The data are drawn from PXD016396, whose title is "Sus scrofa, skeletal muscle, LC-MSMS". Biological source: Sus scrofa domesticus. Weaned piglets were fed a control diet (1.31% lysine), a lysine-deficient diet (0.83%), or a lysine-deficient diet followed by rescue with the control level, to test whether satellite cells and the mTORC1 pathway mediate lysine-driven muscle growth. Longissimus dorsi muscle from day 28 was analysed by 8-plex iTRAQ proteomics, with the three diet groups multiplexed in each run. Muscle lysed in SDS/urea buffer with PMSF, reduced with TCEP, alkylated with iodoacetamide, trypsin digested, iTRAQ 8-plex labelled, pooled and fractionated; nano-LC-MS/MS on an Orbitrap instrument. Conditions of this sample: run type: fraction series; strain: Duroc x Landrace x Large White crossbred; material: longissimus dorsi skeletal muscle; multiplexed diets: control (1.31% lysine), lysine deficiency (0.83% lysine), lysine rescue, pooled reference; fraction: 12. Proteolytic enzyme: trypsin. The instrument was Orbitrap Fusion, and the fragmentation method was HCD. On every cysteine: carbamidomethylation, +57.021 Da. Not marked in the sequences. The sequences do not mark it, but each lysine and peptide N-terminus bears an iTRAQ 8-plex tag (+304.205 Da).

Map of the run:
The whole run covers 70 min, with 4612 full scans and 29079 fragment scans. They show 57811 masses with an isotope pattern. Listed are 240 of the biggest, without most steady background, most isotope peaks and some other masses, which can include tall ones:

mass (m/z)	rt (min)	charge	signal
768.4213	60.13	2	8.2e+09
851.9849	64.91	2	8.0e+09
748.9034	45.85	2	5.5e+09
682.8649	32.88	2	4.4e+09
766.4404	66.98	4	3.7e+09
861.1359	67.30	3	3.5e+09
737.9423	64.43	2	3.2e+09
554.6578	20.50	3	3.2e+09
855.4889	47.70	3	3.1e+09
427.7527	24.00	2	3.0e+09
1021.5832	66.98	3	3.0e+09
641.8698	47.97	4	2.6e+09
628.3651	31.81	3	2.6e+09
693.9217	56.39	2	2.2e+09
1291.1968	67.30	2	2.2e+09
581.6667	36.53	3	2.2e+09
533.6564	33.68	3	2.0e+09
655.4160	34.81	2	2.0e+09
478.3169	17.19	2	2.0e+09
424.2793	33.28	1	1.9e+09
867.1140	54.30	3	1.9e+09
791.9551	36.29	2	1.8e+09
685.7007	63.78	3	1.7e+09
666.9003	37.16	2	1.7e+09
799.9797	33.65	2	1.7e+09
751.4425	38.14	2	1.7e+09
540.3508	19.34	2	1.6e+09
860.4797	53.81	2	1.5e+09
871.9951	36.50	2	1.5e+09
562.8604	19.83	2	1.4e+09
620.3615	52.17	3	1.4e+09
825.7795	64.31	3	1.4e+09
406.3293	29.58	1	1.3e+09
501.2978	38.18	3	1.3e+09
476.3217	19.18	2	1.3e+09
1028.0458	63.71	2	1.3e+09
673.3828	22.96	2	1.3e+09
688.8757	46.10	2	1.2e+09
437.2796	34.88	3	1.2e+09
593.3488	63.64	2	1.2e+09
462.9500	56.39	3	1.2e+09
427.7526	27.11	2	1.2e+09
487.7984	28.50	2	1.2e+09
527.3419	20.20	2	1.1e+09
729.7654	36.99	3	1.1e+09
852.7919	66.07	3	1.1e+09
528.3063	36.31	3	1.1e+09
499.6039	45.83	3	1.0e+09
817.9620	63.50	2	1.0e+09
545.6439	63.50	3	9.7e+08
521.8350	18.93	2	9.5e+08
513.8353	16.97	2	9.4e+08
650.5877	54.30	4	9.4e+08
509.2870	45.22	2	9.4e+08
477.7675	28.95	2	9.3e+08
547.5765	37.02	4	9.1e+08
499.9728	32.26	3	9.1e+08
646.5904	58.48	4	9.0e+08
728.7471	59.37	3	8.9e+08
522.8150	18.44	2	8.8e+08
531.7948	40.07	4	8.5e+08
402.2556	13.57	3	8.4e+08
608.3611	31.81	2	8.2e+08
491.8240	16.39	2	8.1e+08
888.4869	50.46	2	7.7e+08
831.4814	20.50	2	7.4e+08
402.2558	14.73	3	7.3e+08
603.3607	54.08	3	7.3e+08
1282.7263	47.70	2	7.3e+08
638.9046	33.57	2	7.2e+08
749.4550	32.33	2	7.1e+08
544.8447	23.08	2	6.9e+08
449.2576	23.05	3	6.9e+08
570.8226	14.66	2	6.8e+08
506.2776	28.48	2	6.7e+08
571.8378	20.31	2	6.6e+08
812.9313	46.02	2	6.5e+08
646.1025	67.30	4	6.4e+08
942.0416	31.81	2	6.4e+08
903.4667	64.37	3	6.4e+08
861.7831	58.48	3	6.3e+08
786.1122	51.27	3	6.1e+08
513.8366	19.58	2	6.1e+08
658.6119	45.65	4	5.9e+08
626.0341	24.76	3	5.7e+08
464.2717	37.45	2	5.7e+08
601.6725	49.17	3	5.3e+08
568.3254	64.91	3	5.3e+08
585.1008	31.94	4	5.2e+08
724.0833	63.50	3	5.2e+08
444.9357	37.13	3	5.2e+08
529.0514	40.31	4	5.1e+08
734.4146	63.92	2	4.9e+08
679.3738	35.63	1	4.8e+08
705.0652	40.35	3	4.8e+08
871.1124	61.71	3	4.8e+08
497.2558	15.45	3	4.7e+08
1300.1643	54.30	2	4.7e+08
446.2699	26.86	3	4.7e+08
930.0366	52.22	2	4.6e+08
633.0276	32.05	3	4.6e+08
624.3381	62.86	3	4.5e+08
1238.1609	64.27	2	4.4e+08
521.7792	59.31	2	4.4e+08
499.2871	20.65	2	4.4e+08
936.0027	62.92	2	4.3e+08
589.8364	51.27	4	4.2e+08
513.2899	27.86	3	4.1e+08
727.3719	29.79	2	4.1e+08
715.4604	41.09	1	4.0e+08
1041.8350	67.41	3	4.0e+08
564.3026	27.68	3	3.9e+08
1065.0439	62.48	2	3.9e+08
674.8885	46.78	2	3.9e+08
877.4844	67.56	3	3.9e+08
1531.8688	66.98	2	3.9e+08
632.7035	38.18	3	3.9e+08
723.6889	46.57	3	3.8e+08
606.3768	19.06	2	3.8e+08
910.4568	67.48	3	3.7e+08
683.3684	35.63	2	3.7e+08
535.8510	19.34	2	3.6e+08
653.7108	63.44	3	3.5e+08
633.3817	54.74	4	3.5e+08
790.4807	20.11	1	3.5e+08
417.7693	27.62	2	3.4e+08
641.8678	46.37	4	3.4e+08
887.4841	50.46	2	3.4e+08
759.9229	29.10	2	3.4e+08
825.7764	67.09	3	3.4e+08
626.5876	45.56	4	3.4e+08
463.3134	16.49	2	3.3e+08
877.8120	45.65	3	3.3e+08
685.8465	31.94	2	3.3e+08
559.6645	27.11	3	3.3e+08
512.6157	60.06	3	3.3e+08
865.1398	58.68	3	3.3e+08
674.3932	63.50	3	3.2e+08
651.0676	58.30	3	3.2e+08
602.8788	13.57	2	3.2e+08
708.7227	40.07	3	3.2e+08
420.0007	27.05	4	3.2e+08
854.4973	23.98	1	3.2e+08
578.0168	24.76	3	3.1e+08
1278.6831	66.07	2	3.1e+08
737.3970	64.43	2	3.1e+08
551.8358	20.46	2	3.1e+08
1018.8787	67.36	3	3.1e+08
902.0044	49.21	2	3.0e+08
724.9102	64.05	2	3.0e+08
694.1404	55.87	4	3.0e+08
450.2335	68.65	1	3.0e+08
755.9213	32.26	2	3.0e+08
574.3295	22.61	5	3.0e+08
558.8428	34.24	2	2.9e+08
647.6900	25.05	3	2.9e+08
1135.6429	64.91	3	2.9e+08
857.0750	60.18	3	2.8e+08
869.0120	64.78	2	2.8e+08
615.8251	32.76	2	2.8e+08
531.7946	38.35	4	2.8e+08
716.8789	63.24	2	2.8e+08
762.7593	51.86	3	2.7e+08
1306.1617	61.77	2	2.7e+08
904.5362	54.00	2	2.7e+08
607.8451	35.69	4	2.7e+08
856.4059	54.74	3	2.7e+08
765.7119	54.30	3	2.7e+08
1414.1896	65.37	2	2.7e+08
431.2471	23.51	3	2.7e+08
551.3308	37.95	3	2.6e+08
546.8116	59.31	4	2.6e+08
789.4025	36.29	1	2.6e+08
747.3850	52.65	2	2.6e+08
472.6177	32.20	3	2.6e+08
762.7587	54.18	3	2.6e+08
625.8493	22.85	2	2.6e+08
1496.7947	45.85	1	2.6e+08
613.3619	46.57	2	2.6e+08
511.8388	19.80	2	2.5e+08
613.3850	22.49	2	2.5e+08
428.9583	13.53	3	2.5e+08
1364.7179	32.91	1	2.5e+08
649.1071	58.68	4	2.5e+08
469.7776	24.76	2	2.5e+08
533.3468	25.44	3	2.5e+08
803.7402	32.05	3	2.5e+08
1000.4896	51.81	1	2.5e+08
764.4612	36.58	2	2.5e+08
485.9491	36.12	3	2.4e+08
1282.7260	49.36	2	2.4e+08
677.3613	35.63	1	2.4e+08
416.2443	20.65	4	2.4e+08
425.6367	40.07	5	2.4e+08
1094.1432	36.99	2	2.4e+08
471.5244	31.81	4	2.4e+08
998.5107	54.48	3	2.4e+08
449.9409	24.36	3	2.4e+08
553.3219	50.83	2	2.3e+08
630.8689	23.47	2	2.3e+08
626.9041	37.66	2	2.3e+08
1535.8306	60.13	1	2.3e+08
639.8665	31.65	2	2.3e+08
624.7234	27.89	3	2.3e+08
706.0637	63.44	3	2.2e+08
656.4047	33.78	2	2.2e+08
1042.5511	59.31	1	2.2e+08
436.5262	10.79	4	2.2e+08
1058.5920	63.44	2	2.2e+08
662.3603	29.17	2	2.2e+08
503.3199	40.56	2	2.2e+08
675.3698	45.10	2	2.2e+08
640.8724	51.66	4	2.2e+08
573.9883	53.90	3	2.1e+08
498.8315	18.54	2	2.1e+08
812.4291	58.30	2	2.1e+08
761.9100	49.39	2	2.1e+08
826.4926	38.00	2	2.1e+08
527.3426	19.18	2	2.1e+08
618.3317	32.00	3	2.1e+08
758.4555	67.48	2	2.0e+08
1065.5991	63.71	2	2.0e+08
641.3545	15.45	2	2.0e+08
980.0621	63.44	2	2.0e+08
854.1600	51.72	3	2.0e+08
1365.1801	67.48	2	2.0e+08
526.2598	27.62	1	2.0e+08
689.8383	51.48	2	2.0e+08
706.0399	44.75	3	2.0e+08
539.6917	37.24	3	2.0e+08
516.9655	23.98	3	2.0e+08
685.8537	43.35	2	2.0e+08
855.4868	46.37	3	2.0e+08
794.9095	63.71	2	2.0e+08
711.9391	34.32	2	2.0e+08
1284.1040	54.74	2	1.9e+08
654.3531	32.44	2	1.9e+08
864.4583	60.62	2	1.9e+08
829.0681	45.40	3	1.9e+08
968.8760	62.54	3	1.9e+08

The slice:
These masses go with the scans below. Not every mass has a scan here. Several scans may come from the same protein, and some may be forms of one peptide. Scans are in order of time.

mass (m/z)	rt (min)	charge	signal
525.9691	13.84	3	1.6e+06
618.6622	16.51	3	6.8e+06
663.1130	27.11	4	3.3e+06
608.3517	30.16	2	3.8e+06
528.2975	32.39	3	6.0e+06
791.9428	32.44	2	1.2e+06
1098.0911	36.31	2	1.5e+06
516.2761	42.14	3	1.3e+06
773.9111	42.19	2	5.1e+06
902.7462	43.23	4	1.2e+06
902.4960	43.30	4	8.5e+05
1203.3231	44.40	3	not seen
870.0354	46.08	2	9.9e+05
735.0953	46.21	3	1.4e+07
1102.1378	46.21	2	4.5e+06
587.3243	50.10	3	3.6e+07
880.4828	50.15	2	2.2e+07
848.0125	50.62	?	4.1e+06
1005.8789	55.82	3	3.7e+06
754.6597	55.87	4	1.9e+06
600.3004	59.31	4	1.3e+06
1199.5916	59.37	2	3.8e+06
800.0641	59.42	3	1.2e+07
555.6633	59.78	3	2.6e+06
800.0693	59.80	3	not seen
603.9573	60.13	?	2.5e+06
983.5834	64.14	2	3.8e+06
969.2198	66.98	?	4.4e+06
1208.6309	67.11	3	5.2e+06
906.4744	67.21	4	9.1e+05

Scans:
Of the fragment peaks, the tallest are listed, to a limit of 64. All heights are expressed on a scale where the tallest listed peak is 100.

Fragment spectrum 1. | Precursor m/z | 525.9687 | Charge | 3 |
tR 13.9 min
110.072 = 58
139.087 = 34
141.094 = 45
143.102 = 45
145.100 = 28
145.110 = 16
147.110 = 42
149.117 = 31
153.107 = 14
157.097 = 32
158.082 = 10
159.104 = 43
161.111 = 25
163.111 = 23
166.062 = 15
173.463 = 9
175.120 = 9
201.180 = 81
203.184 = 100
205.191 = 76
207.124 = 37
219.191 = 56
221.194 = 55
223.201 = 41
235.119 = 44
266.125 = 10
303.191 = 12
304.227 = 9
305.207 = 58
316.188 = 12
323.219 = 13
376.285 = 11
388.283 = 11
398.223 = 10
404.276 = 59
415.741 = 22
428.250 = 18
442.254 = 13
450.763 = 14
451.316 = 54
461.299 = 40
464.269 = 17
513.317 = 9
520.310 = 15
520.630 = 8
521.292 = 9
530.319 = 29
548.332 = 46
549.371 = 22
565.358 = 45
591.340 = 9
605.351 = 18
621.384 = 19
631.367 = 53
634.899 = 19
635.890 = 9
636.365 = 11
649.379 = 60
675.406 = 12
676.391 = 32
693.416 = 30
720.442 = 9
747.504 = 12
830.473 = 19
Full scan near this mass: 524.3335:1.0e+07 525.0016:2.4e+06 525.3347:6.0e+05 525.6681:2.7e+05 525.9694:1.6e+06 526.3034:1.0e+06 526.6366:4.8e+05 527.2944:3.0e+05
Best hit: VGSTPHQNK, probability 0.99
Annotation:
- 451.316: y1
- 565.358: y2
- 693.416: y3
- 830.473: y4
- 415.741: y4^2+
- 464.269: y5^2+
- 404.276: b1
- 461.299: b2
- 548.332: b3
- 649.379: b4
- 675.406: y3-H2O
- 676.391: y3-NH3
- 530.319: b3-H2O
- 631.367: b4-H2O
- 376.285: a1
- 621.384: a4
- 110.072: imm(H)

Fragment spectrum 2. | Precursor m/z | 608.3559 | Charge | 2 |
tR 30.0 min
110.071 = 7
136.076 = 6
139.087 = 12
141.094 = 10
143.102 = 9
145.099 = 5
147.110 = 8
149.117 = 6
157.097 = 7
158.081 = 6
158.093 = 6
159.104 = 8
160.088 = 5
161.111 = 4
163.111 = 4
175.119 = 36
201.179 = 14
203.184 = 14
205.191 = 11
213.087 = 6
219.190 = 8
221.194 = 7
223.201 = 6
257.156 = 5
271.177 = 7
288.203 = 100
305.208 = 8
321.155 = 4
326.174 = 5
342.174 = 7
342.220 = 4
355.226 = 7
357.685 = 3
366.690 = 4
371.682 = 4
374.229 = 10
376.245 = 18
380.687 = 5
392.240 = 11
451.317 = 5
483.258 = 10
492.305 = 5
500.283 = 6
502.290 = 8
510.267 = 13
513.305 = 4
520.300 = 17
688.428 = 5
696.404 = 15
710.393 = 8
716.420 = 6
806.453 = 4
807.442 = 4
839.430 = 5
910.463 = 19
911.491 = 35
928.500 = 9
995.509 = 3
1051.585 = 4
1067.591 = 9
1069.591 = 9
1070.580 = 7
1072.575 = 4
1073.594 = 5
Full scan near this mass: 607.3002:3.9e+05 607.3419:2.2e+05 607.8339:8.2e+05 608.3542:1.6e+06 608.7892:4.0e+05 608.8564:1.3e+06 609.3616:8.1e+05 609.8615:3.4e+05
Best hit: SQPVPDLR, probability 0.98
Annotation:
- 175.119: y1
- 288.203: y2
- 500.283: y4
- 696.404: y6
- 392.240: b1
- 520.300: b2
- 716.420: b4
- 928.500: b6
- 158.093: y1-NH3
- 271.177: y2-NH3
- 483.258: y4-NH3
- 806.453: y7-H2O
- 807.442: y7-NH3
- 502.290: b2-H2O
- 911.491: b6-NH3
- 492.305: a2
- 688.428: a4
- 213.087: int PD

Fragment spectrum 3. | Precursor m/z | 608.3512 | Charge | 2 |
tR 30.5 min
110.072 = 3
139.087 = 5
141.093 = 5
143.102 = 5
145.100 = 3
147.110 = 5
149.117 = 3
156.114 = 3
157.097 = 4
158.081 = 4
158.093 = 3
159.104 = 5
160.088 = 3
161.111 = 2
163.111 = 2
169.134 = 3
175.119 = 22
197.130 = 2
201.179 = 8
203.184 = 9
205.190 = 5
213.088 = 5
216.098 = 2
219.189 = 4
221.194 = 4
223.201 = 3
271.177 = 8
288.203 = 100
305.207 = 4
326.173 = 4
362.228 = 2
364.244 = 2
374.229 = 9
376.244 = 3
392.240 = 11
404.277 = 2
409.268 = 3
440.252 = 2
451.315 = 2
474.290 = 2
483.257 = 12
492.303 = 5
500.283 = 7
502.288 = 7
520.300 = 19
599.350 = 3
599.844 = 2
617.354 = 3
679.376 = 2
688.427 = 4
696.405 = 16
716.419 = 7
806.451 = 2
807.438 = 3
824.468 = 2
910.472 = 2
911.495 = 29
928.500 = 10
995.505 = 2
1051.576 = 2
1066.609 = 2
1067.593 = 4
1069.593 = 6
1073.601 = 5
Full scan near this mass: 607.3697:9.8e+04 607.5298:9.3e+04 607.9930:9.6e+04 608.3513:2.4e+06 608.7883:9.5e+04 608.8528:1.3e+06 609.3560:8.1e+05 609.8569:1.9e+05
The same precursor as scan 2 and at about the same time. Recurring here: that scan's b1, b2, b4, b6, y1, y2, y4 and y6.
Best hit: SQPVPDLR, probability 0.99
Annotation:
- 175.119: y1
- 288.203: y2
- 500.283: y4
- 599.350: y5
- 696.405: y6
- 824.468: y7
- 392.240: b1
- 520.300: b2
- 617.354: b3
- 716.419: b4
- 928.500: b6
- 158.093: y1-NH3
- 271.177: y2-NH3
- 483.257: y4-NH3
- 679.376: y6-NH3
- 806.451: y7-H2O
- 807.438: y7-NH3
- 502.288: b2-H2O
- 364.244: a1
- 492.303: a2
- 688.427: a4
- 599.844: p-NH3^2+
- 169.134: int PV-CO
- 197.130: int PV
- 213.088: int PD
- 326.173: int PDL

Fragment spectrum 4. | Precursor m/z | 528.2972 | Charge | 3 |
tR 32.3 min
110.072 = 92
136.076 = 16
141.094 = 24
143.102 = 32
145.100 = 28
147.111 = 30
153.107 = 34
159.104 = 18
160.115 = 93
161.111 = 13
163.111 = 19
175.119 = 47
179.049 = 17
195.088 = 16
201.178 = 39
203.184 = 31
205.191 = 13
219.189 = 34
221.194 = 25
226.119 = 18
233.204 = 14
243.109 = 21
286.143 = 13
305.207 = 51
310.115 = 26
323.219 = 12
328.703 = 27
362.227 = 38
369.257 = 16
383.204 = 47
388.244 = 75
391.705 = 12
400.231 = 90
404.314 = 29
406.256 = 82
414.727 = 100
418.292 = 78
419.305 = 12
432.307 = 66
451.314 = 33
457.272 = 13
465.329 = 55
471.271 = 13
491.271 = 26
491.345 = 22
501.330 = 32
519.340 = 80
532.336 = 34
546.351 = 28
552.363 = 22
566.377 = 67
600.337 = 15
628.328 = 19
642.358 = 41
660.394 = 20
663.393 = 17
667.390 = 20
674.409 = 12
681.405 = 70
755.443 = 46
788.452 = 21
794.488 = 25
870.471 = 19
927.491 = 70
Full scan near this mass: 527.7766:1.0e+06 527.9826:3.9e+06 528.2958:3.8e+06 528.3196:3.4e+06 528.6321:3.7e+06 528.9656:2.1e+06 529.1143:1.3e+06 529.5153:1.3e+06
Best hit: TIHGDILEPQR, probability 0.99
Annotation:
- 175.119: y1
- 400.231: y3
- 642.358: y5
- 755.443: y6
- 870.471: y7
- 927.491: y8
- 406.256: b1
- 519.340: b2
- 328.703: b3^2+
- 414.727: b5^2+
- 471.271: b6^2+
- 383.204: y3-NH3
- 501.330: b2-H2O
- 491.345: a2
- 310.115: int HGD
- 110.072: imm(H)

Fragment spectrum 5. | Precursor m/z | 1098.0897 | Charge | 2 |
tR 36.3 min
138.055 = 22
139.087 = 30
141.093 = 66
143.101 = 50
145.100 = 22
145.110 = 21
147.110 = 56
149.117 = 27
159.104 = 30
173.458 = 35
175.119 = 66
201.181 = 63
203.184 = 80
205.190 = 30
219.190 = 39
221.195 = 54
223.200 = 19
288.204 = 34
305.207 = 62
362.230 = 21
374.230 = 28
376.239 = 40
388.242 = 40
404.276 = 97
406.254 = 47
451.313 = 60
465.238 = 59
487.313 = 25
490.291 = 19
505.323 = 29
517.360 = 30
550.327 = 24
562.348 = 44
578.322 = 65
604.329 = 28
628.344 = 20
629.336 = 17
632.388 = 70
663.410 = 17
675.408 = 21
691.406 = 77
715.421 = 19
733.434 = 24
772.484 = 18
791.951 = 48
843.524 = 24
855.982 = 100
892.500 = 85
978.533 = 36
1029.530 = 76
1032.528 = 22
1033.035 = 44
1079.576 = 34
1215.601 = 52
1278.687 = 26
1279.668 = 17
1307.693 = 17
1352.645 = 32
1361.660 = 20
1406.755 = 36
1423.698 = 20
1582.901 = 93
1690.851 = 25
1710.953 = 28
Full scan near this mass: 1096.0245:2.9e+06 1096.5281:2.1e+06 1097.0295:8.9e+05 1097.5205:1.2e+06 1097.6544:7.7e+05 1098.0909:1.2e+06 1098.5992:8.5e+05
Best hit: TVGPIAHGEPSASQAAELR, probability 0.99
Annotation:
- 175.119: y1
- 288.204: y2
- 1029.530: y10
- 1215.601: y12
- 1352.645: y13
- 1423.698: y14
- 1690.851: y17
- 406.254: b1
- 505.323: b2
- 562.348: b3
- 772.484: b5
- 843.524: b6
- 487.313: b2-H2O

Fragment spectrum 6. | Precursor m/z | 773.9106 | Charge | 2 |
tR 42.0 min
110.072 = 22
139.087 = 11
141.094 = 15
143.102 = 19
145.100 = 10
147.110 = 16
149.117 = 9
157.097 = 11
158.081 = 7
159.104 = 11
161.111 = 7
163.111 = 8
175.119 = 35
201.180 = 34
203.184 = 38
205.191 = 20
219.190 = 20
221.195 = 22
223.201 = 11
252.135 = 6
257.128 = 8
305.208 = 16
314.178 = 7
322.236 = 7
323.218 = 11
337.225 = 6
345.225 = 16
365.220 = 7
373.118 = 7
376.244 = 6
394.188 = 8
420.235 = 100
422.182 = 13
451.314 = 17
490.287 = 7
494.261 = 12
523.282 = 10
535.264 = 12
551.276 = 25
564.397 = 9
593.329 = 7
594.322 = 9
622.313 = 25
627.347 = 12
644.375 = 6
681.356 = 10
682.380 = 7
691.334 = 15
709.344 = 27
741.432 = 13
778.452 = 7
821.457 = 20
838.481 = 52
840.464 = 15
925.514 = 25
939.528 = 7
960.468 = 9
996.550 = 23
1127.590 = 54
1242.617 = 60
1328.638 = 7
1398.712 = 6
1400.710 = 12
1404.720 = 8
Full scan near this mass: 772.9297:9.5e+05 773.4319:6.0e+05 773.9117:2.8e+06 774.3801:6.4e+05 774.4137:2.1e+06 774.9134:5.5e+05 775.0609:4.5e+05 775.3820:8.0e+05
Best hit: DMASPPGIEVAR, probability 0.99
Annotation:
- 175.119: y1
- 345.225: y3
- 644.375: y6
- 741.432: y7
- 838.481: y8
- 925.514: y9
- 996.550: y10
- 1127.590: y11
- 420.235: b1
- 551.276: b2
- 622.313: b3
- 709.344: b4
- 960.468: b7
- 627.347: y6-NH3
- 314.178: y6-NH3^2+
- 821.457: y8-NH3
- 691.334: b4-H2O
- 523.282: a2
- 594.322: a3
- 681.356: a4
- 252.135: int PPG
- 365.220: int PPGI
- 494.261: int PPGIE
- 593.329: int PPGIEV

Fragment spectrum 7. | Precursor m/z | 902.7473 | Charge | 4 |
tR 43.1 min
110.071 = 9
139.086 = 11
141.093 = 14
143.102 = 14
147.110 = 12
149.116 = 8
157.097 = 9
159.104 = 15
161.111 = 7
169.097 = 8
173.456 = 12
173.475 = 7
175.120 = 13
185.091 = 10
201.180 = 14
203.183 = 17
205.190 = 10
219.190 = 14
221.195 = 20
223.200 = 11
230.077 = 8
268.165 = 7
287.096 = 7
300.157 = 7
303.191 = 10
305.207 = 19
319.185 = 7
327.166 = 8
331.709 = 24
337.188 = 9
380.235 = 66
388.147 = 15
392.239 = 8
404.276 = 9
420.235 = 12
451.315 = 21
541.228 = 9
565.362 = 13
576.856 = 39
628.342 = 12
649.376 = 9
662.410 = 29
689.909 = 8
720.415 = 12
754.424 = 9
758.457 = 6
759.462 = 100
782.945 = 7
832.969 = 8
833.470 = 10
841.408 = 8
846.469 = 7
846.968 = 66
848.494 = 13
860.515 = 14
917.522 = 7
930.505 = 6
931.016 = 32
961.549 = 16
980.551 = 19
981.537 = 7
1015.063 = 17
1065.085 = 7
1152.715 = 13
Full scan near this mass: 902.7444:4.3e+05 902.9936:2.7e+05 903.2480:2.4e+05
Best hit: SSGIAKPEEGQPAVSVTGNDITTPPNK as its M+1 isotope, probability 0.95 or SSGIAKPEEGQPAVSVTGN[Deamidated]DITTPPNK, probability 0.05
Either deamidation, or the instrument picked a heavier isotope.
Annotation, taking the likeliest candidate:
- 451.315: y1
- 565.362: y2
- 662.410: y3
- 331.709: y3^2+
- 759.462: y4
- 380.235: y4^2+
- 860.515: y5
- 961.549: y6
- 392.239: b1
- 649.376: b4
- 720.415: b5
- 1152.715: b6
- 576.856: b6^2+
- 689.909: b8^2+
- 754.424: b9^2+
- 782.945: b10^2+
- 846.968: b11^2+
- 931.016: b13^2+
- 980.551: b14^2+
- 1015.063: b15-H2O^2+
- 1065.085: b16-NH3^2+
- 169.097: int PA
- 230.077: int ND
- 268.165: int PAV
- 287.096: int GND
- 388.147: int TGND

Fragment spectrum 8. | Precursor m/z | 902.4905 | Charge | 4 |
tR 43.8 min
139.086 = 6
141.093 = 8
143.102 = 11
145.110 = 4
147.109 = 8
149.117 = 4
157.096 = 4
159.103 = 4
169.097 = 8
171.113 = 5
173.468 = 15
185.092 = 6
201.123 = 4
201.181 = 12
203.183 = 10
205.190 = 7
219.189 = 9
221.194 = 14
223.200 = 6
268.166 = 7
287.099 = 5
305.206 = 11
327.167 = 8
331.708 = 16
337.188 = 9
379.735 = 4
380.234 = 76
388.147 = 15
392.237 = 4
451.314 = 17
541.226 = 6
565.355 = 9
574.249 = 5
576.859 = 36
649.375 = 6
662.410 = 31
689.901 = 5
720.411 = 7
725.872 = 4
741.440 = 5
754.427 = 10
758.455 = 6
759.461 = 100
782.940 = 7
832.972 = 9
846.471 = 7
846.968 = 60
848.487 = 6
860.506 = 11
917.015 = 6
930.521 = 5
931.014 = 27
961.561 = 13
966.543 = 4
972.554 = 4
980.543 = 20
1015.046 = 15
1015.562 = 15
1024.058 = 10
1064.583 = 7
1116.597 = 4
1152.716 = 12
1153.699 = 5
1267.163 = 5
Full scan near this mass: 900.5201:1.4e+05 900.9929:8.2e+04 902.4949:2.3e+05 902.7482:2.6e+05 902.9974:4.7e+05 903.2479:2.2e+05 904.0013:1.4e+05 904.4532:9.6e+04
Best hit: SSGIAKPEEGQPAVSVTGNDITTPPNK, probability 0.99
Annotation:
- 451.314: y1
- 565.355: y2
- 662.410: y3
- 331.708: y3^2+
- 759.461: y4
- 380.234: y4^2+
- 860.506: y5
- 961.561: y6
- 392.237: b1
- 649.375: b4
- 720.411: b5
- 1152.716: b6
- 576.859: b6^2+
- 689.901: b8^2+
- 754.427: b9^2+
- 782.940: b10^2+
- 846.968: b11^2+
- 931.014: b13^2+
- 980.543: b14^2+
- 1024.058: b15^2+
- 1267.163: b20^2+
- 1015.046: b15-H2O^2+
- 1015.562: b15-NH3^2+
- 1064.583: b16-H2O^2+
- 169.097: int PA
- 171.113: int GI
- 201.123: int VT
- 268.166: int PAV
- 287.099: int GND

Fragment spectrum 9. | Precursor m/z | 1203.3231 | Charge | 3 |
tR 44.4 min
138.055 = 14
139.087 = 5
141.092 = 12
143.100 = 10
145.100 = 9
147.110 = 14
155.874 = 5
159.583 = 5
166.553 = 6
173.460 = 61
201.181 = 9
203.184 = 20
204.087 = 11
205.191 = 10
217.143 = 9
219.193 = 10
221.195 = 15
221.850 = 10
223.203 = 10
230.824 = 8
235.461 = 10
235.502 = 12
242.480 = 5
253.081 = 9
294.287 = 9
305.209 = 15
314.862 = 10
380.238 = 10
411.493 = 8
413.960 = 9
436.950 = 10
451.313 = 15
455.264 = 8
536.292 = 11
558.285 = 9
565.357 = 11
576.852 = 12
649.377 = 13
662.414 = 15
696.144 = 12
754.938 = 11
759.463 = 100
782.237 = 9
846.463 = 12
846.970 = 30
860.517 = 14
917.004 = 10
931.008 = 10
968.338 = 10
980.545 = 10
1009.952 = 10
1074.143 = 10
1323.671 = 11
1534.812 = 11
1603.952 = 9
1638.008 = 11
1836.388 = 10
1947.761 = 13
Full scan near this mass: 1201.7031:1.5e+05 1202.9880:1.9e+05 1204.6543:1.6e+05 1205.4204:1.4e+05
Best hit: SSGIAKPEEGQPAVSVTGNDITTPPNK as its M+1 isotope, probability 0.70 or SSGIAKPEEGQPAVSVTGN[Deamidated]DITTPPNK, probability 0.20
Either deamidation, or the instrument picked a heavier isotope.
Annotation, taking the likeliest candidate:
- 451.313: y1
- 565.357: y2
- 662.414: y3
- 759.463: y4
- 380.238: y4^2+
- 860.517: y5
- 536.292: b3
- 649.377: b4
- 576.852: b6^2+
- 846.970: b11^2+
- 931.008: b13^2+
- 980.545: b14^2+
- 305.209: intact tag

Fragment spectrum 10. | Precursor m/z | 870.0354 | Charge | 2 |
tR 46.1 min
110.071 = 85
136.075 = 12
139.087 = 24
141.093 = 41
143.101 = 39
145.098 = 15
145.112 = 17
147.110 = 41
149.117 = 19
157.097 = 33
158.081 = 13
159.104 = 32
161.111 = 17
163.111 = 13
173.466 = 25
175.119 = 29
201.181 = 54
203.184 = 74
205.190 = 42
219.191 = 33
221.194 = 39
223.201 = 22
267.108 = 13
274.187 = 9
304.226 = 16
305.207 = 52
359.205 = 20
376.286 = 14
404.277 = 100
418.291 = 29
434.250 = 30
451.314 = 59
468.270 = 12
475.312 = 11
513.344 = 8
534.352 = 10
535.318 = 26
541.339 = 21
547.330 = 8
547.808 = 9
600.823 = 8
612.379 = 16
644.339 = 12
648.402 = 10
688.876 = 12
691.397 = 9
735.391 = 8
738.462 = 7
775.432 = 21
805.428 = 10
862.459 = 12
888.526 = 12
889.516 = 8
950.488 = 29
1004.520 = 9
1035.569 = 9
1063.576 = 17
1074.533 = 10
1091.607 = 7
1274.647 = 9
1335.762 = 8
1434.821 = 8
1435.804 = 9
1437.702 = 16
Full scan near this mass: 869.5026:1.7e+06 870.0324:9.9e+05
Best hit: VHAYIISSLK, probability 0.99
Annotation:
- 451.314: y1
- 738.462: y4
- 1335.762: y9
- 404.277: b1
- 541.339: b2
- 612.379: b3
- 775.432: b4
- 888.526: b5
- 376.286: a1
- 513.344: a2
- 110.071: imm(H)
- 136.075: imm(Y)

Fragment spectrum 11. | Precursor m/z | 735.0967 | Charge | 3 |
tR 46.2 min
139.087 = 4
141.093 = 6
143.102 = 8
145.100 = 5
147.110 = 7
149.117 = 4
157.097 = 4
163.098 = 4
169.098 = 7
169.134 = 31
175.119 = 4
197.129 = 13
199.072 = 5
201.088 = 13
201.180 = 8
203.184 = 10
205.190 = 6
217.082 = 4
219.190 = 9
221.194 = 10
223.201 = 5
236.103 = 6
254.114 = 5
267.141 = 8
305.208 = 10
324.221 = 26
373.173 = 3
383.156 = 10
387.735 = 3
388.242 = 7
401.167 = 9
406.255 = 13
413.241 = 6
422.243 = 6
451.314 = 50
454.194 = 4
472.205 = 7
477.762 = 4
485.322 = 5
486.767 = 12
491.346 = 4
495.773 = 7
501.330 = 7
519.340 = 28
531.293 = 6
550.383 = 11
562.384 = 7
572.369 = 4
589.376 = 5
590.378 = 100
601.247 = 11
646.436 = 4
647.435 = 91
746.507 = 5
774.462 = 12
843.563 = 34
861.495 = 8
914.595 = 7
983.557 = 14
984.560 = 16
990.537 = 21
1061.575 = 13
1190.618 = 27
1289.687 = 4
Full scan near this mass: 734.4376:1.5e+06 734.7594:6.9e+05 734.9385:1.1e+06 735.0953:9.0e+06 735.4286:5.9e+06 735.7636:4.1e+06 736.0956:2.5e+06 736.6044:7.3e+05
Best hit: TLAPSSEAEVAPVPVK, probability 0.99
Annotation:
- 451.314: y1
- 550.383: y2
- 647.435: y3
- 324.221: y3^2+
- 746.507: y4
- 843.563: y5
- 914.595: y6
- 406.255: b1
- 519.340: b2
- 590.378: b3
- 774.462: b5
- 861.495: b6
- 990.537: b7
- 1061.575: b8
- 1190.618: b9
- 1289.687: b10
- 501.330: b2-H2O
- 572.369: b3-H2O
- 491.346: a2
- 562.384: a3
- 169.098: int AP
- 169.134: int PV-CO
- 197.129: int PV
- 199.072: int SE-H2O
- 201.088: int EA
- 217.082: int SE
- 401.167: int PSSE
- 472.205: int PSSEA
- 601.247: int PSSEAE

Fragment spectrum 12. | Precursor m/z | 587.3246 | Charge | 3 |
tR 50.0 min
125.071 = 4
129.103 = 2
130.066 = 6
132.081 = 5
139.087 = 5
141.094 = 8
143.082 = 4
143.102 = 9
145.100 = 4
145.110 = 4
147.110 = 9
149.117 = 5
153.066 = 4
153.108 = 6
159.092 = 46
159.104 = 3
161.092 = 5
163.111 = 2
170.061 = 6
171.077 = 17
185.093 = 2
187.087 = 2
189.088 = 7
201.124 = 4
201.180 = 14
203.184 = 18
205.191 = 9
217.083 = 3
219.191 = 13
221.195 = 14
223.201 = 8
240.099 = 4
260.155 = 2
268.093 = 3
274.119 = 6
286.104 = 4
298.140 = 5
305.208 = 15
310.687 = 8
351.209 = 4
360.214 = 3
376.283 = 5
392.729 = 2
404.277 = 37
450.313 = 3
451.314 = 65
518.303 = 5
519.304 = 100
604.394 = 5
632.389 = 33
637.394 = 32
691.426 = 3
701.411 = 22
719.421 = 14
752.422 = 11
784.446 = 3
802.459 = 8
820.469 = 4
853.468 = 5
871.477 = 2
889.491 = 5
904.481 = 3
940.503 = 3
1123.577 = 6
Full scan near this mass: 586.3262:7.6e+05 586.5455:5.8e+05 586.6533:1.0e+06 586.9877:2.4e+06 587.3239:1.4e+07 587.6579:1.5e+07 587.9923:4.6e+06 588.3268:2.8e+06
Best hit: VDLSTSTDWK, probability 0.99
Annotation:
- 451.314: y1
- 637.394: y2
- 752.422: y3
- 853.468: y4
- 940.503: y5
- 404.277: b1
- 519.304: b2
- 632.389: b3
- 719.421: b4
- 820.469: b5
- 1123.577: b8
- 310.687: y2-NH3^2+
- 701.411: b4-H2O
- 802.459: b5-H2O
- 889.491: b6-H2O
- 376.283: a1
- 604.394: a3
- 691.426: a4
- 161.092: int ST-CO
- 171.077: int ST-H2O
- 189.088: int ST
- 201.124: int LS
- 217.083: int TD
- 159.092: imm(W)

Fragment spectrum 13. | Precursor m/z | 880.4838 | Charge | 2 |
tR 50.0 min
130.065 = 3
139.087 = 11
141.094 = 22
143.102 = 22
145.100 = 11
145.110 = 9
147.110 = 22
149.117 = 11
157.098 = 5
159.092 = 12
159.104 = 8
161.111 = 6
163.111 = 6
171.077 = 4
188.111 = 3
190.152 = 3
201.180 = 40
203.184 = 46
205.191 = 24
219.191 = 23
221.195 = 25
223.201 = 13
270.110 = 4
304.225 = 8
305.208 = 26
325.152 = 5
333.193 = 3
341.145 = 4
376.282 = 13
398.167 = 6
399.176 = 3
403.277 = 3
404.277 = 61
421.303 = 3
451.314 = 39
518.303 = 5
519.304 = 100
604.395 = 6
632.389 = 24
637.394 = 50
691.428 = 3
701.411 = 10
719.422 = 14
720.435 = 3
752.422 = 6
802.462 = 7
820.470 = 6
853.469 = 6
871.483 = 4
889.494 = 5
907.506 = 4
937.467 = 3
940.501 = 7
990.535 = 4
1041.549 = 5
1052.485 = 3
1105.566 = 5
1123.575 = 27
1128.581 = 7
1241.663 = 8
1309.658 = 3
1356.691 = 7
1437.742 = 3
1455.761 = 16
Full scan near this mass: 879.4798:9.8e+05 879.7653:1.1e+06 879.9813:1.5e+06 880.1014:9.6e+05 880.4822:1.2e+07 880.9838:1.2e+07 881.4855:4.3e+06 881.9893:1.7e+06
The same neutral mass as scan 12, in a different charge state and at about the same time. Recurring here: that scan's b4, b5, b8, y1, y2, y3, y4 and y5.
Best hit: VDLSTSTDWK, probability 0.99
Annotation:
- 451.314: y1
- 637.394: y2
- 752.422: y3
- 853.469: y4
- 940.501: y5
- 1041.549: y6
- 1128.581: y7
- 1241.663: y8
- 1356.691: y9
- 404.277: b1
- 519.304: b2
- 632.389: b3
- 719.422: b4
- 820.470: b5
- 907.506: b6
- 1123.575: b8
- 1309.658: b9
- 701.411: b4-H2O
- 802.462: b5-H2O
- 889.494: b6-H2O
- 990.535: b7-H2O
- 1105.566: b8-H2O
- 376.282: a1
- 604.395: a3
- 691.428: a4
- 871.483: p-H2O^2+
- 159.092: imm(W)

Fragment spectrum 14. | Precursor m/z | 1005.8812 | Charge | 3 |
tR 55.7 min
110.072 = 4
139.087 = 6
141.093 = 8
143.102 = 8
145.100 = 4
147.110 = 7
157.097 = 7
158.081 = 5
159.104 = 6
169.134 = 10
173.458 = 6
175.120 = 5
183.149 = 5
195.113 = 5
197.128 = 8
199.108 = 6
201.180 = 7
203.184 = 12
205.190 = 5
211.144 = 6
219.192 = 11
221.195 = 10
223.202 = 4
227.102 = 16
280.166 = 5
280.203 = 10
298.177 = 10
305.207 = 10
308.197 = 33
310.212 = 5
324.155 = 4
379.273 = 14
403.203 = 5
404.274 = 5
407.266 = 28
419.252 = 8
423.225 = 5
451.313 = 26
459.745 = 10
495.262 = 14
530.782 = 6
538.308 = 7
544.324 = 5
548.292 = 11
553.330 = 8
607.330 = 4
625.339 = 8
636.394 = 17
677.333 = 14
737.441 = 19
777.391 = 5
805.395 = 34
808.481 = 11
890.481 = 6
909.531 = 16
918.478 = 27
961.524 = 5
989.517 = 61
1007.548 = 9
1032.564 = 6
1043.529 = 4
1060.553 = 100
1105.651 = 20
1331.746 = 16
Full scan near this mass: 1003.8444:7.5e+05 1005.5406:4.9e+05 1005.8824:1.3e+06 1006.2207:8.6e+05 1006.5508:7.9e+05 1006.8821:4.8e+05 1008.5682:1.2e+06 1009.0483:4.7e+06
Best hit: NEEQLAAPPLVMSPEPVTATGQK, probability 0.99
Annotation:
- 451.313: y1
- 636.394: y3
- 737.441: y4
- 808.481: y5
- 909.531: y6
- 1105.651: y8
- 553.330: y8^2+
- 1331.746: y10
- 419.252: b1
- 548.292: b2
- 677.333: b3
- 805.395: b4
- 918.478: b5
- 989.517: b6
- 1060.553: b7
- 544.324: y8-H2O^2+
- 1043.529: b7-NH3
- 890.481: a5
- 961.524: a6
- 1032.564: a7
- 169.134: int PV-CO
- 183.149: int PL-CO
- 195.113: int PP
- 197.128: int PV
- 199.108: int PE-CO
- 211.144: int PL
- 227.102: int PE
- 280.166: int PVT-H2O
- 298.177: int PVT
- 308.197: int PPL
- 310.212: int PLV
- 324.155: int PEP
- 407.266: int PPLV

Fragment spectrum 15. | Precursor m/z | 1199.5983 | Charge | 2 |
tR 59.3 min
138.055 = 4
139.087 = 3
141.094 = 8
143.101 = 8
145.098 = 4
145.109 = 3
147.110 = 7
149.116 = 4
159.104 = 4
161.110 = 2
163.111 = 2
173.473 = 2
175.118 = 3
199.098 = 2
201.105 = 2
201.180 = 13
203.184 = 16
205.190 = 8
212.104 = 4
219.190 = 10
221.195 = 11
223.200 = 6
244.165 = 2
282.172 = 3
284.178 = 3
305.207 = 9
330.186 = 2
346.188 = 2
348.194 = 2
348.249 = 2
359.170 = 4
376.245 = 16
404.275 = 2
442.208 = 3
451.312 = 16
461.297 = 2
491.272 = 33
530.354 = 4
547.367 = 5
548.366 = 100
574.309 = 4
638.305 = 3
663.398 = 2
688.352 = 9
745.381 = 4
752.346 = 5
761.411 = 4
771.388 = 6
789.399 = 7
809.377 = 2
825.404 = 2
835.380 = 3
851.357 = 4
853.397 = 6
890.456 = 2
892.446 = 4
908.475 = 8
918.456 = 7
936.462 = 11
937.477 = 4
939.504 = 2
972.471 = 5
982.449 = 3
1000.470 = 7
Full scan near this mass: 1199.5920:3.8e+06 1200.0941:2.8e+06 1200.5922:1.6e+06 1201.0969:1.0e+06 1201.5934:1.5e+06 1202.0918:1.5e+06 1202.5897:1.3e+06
Best hit: ADM[Oxidation]NTFPNFTFEDPK, probability 0.99
Annotation:
- 451.312: y1
- 548.366: y2
- 663.398: y3
- 939.504: y5
- 376.245: b1
- 491.272: b2
- 638.305: b3
- 752.346: b4
- 853.397: b5
- 1000.470: b6
- 530.354: y2-H2O
- 574.309: b3-CH4SO
- 688.352: b4-CH4SO
- 789.399: b5-CH4SO
- 835.380: b5-H2O
- 936.462: b6-CH4SO
- 982.449: b6-H2O
- 348.249: a1
- 825.404: a5
- 972.471: a6
- 359.170: int FPN
- 305.207: intact tag

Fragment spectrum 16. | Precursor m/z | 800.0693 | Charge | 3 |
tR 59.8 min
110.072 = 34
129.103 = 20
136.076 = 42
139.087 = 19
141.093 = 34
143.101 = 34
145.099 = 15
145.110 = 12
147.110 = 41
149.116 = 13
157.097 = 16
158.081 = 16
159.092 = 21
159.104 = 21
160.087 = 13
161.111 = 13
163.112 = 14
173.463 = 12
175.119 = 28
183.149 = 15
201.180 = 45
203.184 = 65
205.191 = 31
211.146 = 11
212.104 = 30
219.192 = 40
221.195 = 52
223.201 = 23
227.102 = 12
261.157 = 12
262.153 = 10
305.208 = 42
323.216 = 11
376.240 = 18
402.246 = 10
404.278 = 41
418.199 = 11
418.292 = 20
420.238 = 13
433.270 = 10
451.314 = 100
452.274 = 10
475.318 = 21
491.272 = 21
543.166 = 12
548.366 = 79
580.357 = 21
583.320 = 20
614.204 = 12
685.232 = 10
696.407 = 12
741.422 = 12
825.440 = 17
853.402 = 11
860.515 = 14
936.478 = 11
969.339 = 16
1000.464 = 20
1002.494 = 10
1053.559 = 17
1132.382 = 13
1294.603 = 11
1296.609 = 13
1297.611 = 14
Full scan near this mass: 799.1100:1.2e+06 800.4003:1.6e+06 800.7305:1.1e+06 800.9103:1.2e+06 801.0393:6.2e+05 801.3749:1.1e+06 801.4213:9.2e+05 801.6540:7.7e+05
Same neutral mass as scan 15, at another charge and at about the same time. The peaks in common include that scan's b2, b5, b6, y1 and y2.
Best hit: ADM[Oxidation]NTFPNFTFEDPK, probability 0.90
Annotation:
- 451.314: y1
- 548.366: y2
- 491.272: b2
- 853.402: b5
- 1000.464: b6
- 305.208: intact tag

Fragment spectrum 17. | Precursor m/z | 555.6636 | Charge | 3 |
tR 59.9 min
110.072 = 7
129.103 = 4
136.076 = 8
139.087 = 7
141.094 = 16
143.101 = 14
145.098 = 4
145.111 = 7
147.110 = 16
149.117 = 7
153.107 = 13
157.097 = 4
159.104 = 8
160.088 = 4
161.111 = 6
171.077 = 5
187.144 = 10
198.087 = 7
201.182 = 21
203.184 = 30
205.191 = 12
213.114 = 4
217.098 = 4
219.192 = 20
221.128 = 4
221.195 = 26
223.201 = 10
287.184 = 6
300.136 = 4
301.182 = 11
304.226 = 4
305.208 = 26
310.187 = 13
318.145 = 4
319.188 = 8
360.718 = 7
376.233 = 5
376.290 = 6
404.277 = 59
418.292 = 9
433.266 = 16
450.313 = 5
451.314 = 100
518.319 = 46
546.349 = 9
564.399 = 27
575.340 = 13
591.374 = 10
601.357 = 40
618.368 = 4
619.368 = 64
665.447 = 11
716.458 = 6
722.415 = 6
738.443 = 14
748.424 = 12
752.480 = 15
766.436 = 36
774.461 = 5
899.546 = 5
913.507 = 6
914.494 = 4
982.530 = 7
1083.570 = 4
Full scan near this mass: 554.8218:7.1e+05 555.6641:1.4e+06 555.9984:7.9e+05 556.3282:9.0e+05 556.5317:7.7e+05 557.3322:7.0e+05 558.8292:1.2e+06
Best hit: VNTFFSTLK, probability 0.99
Annotation:
- 451.314: y1
- 564.399: y2
- 665.447: y3
- 752.480: y4
- 899.546: y5
- 404.277: b1
- 518.319: b2
- 619.368: b3
- 766.436: b4
- 913.507: b5
- 601.357: b3-H2O
- 748.424: b4-H2O
- 982.530: b6-H2O
- 1083.570: b7-H2O
- 591.374: a3
- 738.443: a4

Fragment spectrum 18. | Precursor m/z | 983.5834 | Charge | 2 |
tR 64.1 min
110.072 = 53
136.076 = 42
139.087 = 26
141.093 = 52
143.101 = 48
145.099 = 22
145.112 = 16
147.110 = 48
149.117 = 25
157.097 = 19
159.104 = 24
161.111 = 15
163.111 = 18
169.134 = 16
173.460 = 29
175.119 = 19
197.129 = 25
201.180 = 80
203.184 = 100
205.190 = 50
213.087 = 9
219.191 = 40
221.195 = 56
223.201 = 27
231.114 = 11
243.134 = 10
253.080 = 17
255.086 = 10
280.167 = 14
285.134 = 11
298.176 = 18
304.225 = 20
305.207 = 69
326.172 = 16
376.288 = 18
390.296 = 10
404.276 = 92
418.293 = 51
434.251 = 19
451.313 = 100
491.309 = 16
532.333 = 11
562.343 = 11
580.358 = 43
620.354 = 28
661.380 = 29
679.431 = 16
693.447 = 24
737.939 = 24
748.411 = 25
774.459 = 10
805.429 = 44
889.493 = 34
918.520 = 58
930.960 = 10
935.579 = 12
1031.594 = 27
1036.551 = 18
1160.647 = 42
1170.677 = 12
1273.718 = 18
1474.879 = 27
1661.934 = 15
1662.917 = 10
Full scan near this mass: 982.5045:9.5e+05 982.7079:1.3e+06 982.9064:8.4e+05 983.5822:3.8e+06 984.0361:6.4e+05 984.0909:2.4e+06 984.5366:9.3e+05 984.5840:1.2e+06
Best hit: VSEQGLIEILEK, probability 0.99
Annotation:
- 451.313: y1
- 580.358: y2
- 693.447: y3
- 935.579: y5
- 404.276: b1
- 491.309: b2
- 620.354: b3
- 748.411: b4
- 805.429: b5
- 918.520: b6
- 1031.594: b7
- 1160.647: b8
- 1273.718: b9
- 562.343: y2-H2O
- 376.288: a1

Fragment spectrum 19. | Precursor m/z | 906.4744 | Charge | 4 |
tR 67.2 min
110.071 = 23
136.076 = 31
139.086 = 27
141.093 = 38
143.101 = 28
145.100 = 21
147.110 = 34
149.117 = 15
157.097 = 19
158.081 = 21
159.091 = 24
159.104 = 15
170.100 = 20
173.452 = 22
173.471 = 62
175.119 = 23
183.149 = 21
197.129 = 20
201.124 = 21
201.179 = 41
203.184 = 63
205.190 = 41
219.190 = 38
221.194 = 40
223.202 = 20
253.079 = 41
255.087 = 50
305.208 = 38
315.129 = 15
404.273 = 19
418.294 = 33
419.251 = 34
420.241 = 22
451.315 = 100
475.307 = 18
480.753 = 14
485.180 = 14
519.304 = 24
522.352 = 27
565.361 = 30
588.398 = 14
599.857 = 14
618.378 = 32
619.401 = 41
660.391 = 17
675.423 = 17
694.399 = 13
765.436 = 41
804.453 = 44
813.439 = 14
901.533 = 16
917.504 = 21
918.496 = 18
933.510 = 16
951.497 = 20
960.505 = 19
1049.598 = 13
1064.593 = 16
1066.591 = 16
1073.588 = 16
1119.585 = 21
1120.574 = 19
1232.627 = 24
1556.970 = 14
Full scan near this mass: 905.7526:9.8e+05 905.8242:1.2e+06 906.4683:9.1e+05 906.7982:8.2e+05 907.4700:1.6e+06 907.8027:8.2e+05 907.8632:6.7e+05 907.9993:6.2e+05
Best hit: DVVWPTETDVSLAENMVLPTETEAAPAK as its M+1 isotope, probability 0.85 or other, probability 0.15
Annotation:
- 451.315: y1
- 522.352: y2
- 619.401: y3
- 420.241: b1
- 519.304: b2
- 618.378: b3
- 804.453: b4
- 1232.627: b8
- 159.091: imm(W)
- 305.208: intact tag

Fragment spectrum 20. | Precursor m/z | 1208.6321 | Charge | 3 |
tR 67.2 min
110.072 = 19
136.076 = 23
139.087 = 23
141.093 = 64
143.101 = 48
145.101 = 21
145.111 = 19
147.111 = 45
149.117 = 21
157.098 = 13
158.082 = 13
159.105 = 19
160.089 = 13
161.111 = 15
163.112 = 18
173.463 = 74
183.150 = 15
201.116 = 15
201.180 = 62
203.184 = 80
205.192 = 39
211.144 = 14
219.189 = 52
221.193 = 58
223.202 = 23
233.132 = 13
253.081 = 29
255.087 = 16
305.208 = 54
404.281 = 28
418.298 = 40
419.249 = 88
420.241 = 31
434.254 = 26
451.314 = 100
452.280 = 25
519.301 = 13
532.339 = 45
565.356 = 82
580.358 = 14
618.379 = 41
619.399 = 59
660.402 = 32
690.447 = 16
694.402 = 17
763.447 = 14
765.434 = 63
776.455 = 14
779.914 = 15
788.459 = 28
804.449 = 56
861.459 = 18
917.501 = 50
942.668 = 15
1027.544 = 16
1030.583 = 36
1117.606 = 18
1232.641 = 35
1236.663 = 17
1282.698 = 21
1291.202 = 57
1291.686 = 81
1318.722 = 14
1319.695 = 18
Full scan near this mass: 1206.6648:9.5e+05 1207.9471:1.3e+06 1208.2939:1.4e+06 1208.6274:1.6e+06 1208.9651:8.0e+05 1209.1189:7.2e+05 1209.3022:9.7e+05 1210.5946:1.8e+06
Best hit: DVVWPTETDVSLAENMVLPTETEAAPAK as its M+2 isotope, probability 0.85 or other, probability 0.15
Annotation:
- 451.314: y1
- 619.399: y3
- 690.447: y4
- 1318.722: y10
- 420.241: b1
- 519.301: b2
- 618.379: b3
- 804.449: b4
- 1232.641: b8
- 776.455: a4

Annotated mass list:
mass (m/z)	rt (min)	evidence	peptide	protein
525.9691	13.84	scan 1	VGSTPHQNK	Microtubule-associated protein (A0A480TI18)
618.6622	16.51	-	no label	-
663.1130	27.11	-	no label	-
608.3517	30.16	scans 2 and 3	SQPVPDLR	Microtubule-associated protein (A0A480TI18)
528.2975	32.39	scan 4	TIHGDILEPQR	Microtubule-associated protein (A0A480TI18)
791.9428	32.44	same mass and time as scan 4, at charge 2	TIHGDILEPQR	Microtubule-associated protein (A0A480TI18)
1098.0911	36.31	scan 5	TVGPIAHGEPSASQAAELR	MACROD1
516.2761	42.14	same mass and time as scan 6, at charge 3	DMASPPGIEVAR	Microtubule-associated protein (A0A480TI18)
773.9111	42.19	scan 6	DMASPPGIEVAR	Microtubule-associated protein (A0A480TI18)
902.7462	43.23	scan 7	SSGIAKPEEGQPAVSVTGNDITTPPNK as its M+1 isotope	Microtubule-associated protein (A0A480TI18)
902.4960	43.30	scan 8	SSGIAKPEEGQPAVSVTGNDITTPPNK	Microtubule-associated protein (A0A480TI18)
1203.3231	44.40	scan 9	SSGIAKPEEGQPAVSVTGNDITTPPNK as its M+1 isotope (uncertain)	Microtubule-associated protein (A0A480TI18)
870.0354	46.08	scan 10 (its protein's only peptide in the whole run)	VHAYIISSLK	EHD1 (rests on one peptide)
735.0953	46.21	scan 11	TLAPSSEAEVAPVPVK	Microtubule-associated protein (A0A480TI18)
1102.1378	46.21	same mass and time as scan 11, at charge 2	TLAPSSEAEVAPVPVK	Microtubule-associated protein (A0A480TI18)
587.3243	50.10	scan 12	VDLSTSTDWK	MACROD1
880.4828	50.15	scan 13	VDLSTSTDWK	MACROD1
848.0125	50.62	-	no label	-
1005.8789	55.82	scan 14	NEEQLAAPPLVMSPEPVTATGQK	Microtubule-associated protein (A0A480TI18)
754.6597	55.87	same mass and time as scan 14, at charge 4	NEEQLAAPPLVMSPEPVTATGQK	Microtubule-associated protein (A0A480TI18)
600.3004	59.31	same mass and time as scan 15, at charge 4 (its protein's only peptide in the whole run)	ADM[Oxidation]NTFPNFTFEDPK	ATP5PF (rests on one peptide)
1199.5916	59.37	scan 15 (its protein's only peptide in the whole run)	ADM[Oxidation]NTFPNFTFEDPK	ATP5PF (rests on one peptide)
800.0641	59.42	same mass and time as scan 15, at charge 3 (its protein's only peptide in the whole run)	ADM[Oxidation]NTFPNFTFEDPK	ATP5PF (rests on one peptide)
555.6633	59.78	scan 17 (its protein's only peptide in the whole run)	VNTFFSTLK	APOA4 (rests on one peptide)
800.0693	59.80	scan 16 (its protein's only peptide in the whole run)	ADM[Oxidation]NTFPNFTFEDPK	ATP5PF (rests on one peptide)
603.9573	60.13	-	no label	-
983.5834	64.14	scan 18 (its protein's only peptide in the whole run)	VSEQGLIEILEK	PDCD5 (rests on one peptide)
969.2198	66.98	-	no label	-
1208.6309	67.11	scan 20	DVVWPTETDVSLAENMVLPTETEAAPAK as its M+2 isotope	Microtubule-associated protein (A0A480TI18)
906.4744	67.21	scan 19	DVVWPTETDVSLAENMVLPTETEAAPAK as its M+1 isotope	Microtubule-associated protein (A0A480TI18)

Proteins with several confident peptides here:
- Scans 1, 2, 3, 4, 6, 7, 8, 9, 11, 14, 19 and 20: 8 peptides of Microtubule-associated protein (A0A480TI18). These scans cover residues 320-347, 466-477, 540-555, 577-599, 701-711, 862-869, 1203-1211 and 1744-1770 of its 2298 residues.
- Scans 5, 12 and 13: 2 peptides of Mono-ADP ribosylhydrolase 1 (MACROD1, A0A8D1EX93). These scans cover residues 87-96 and 223-241 of its 372 residues.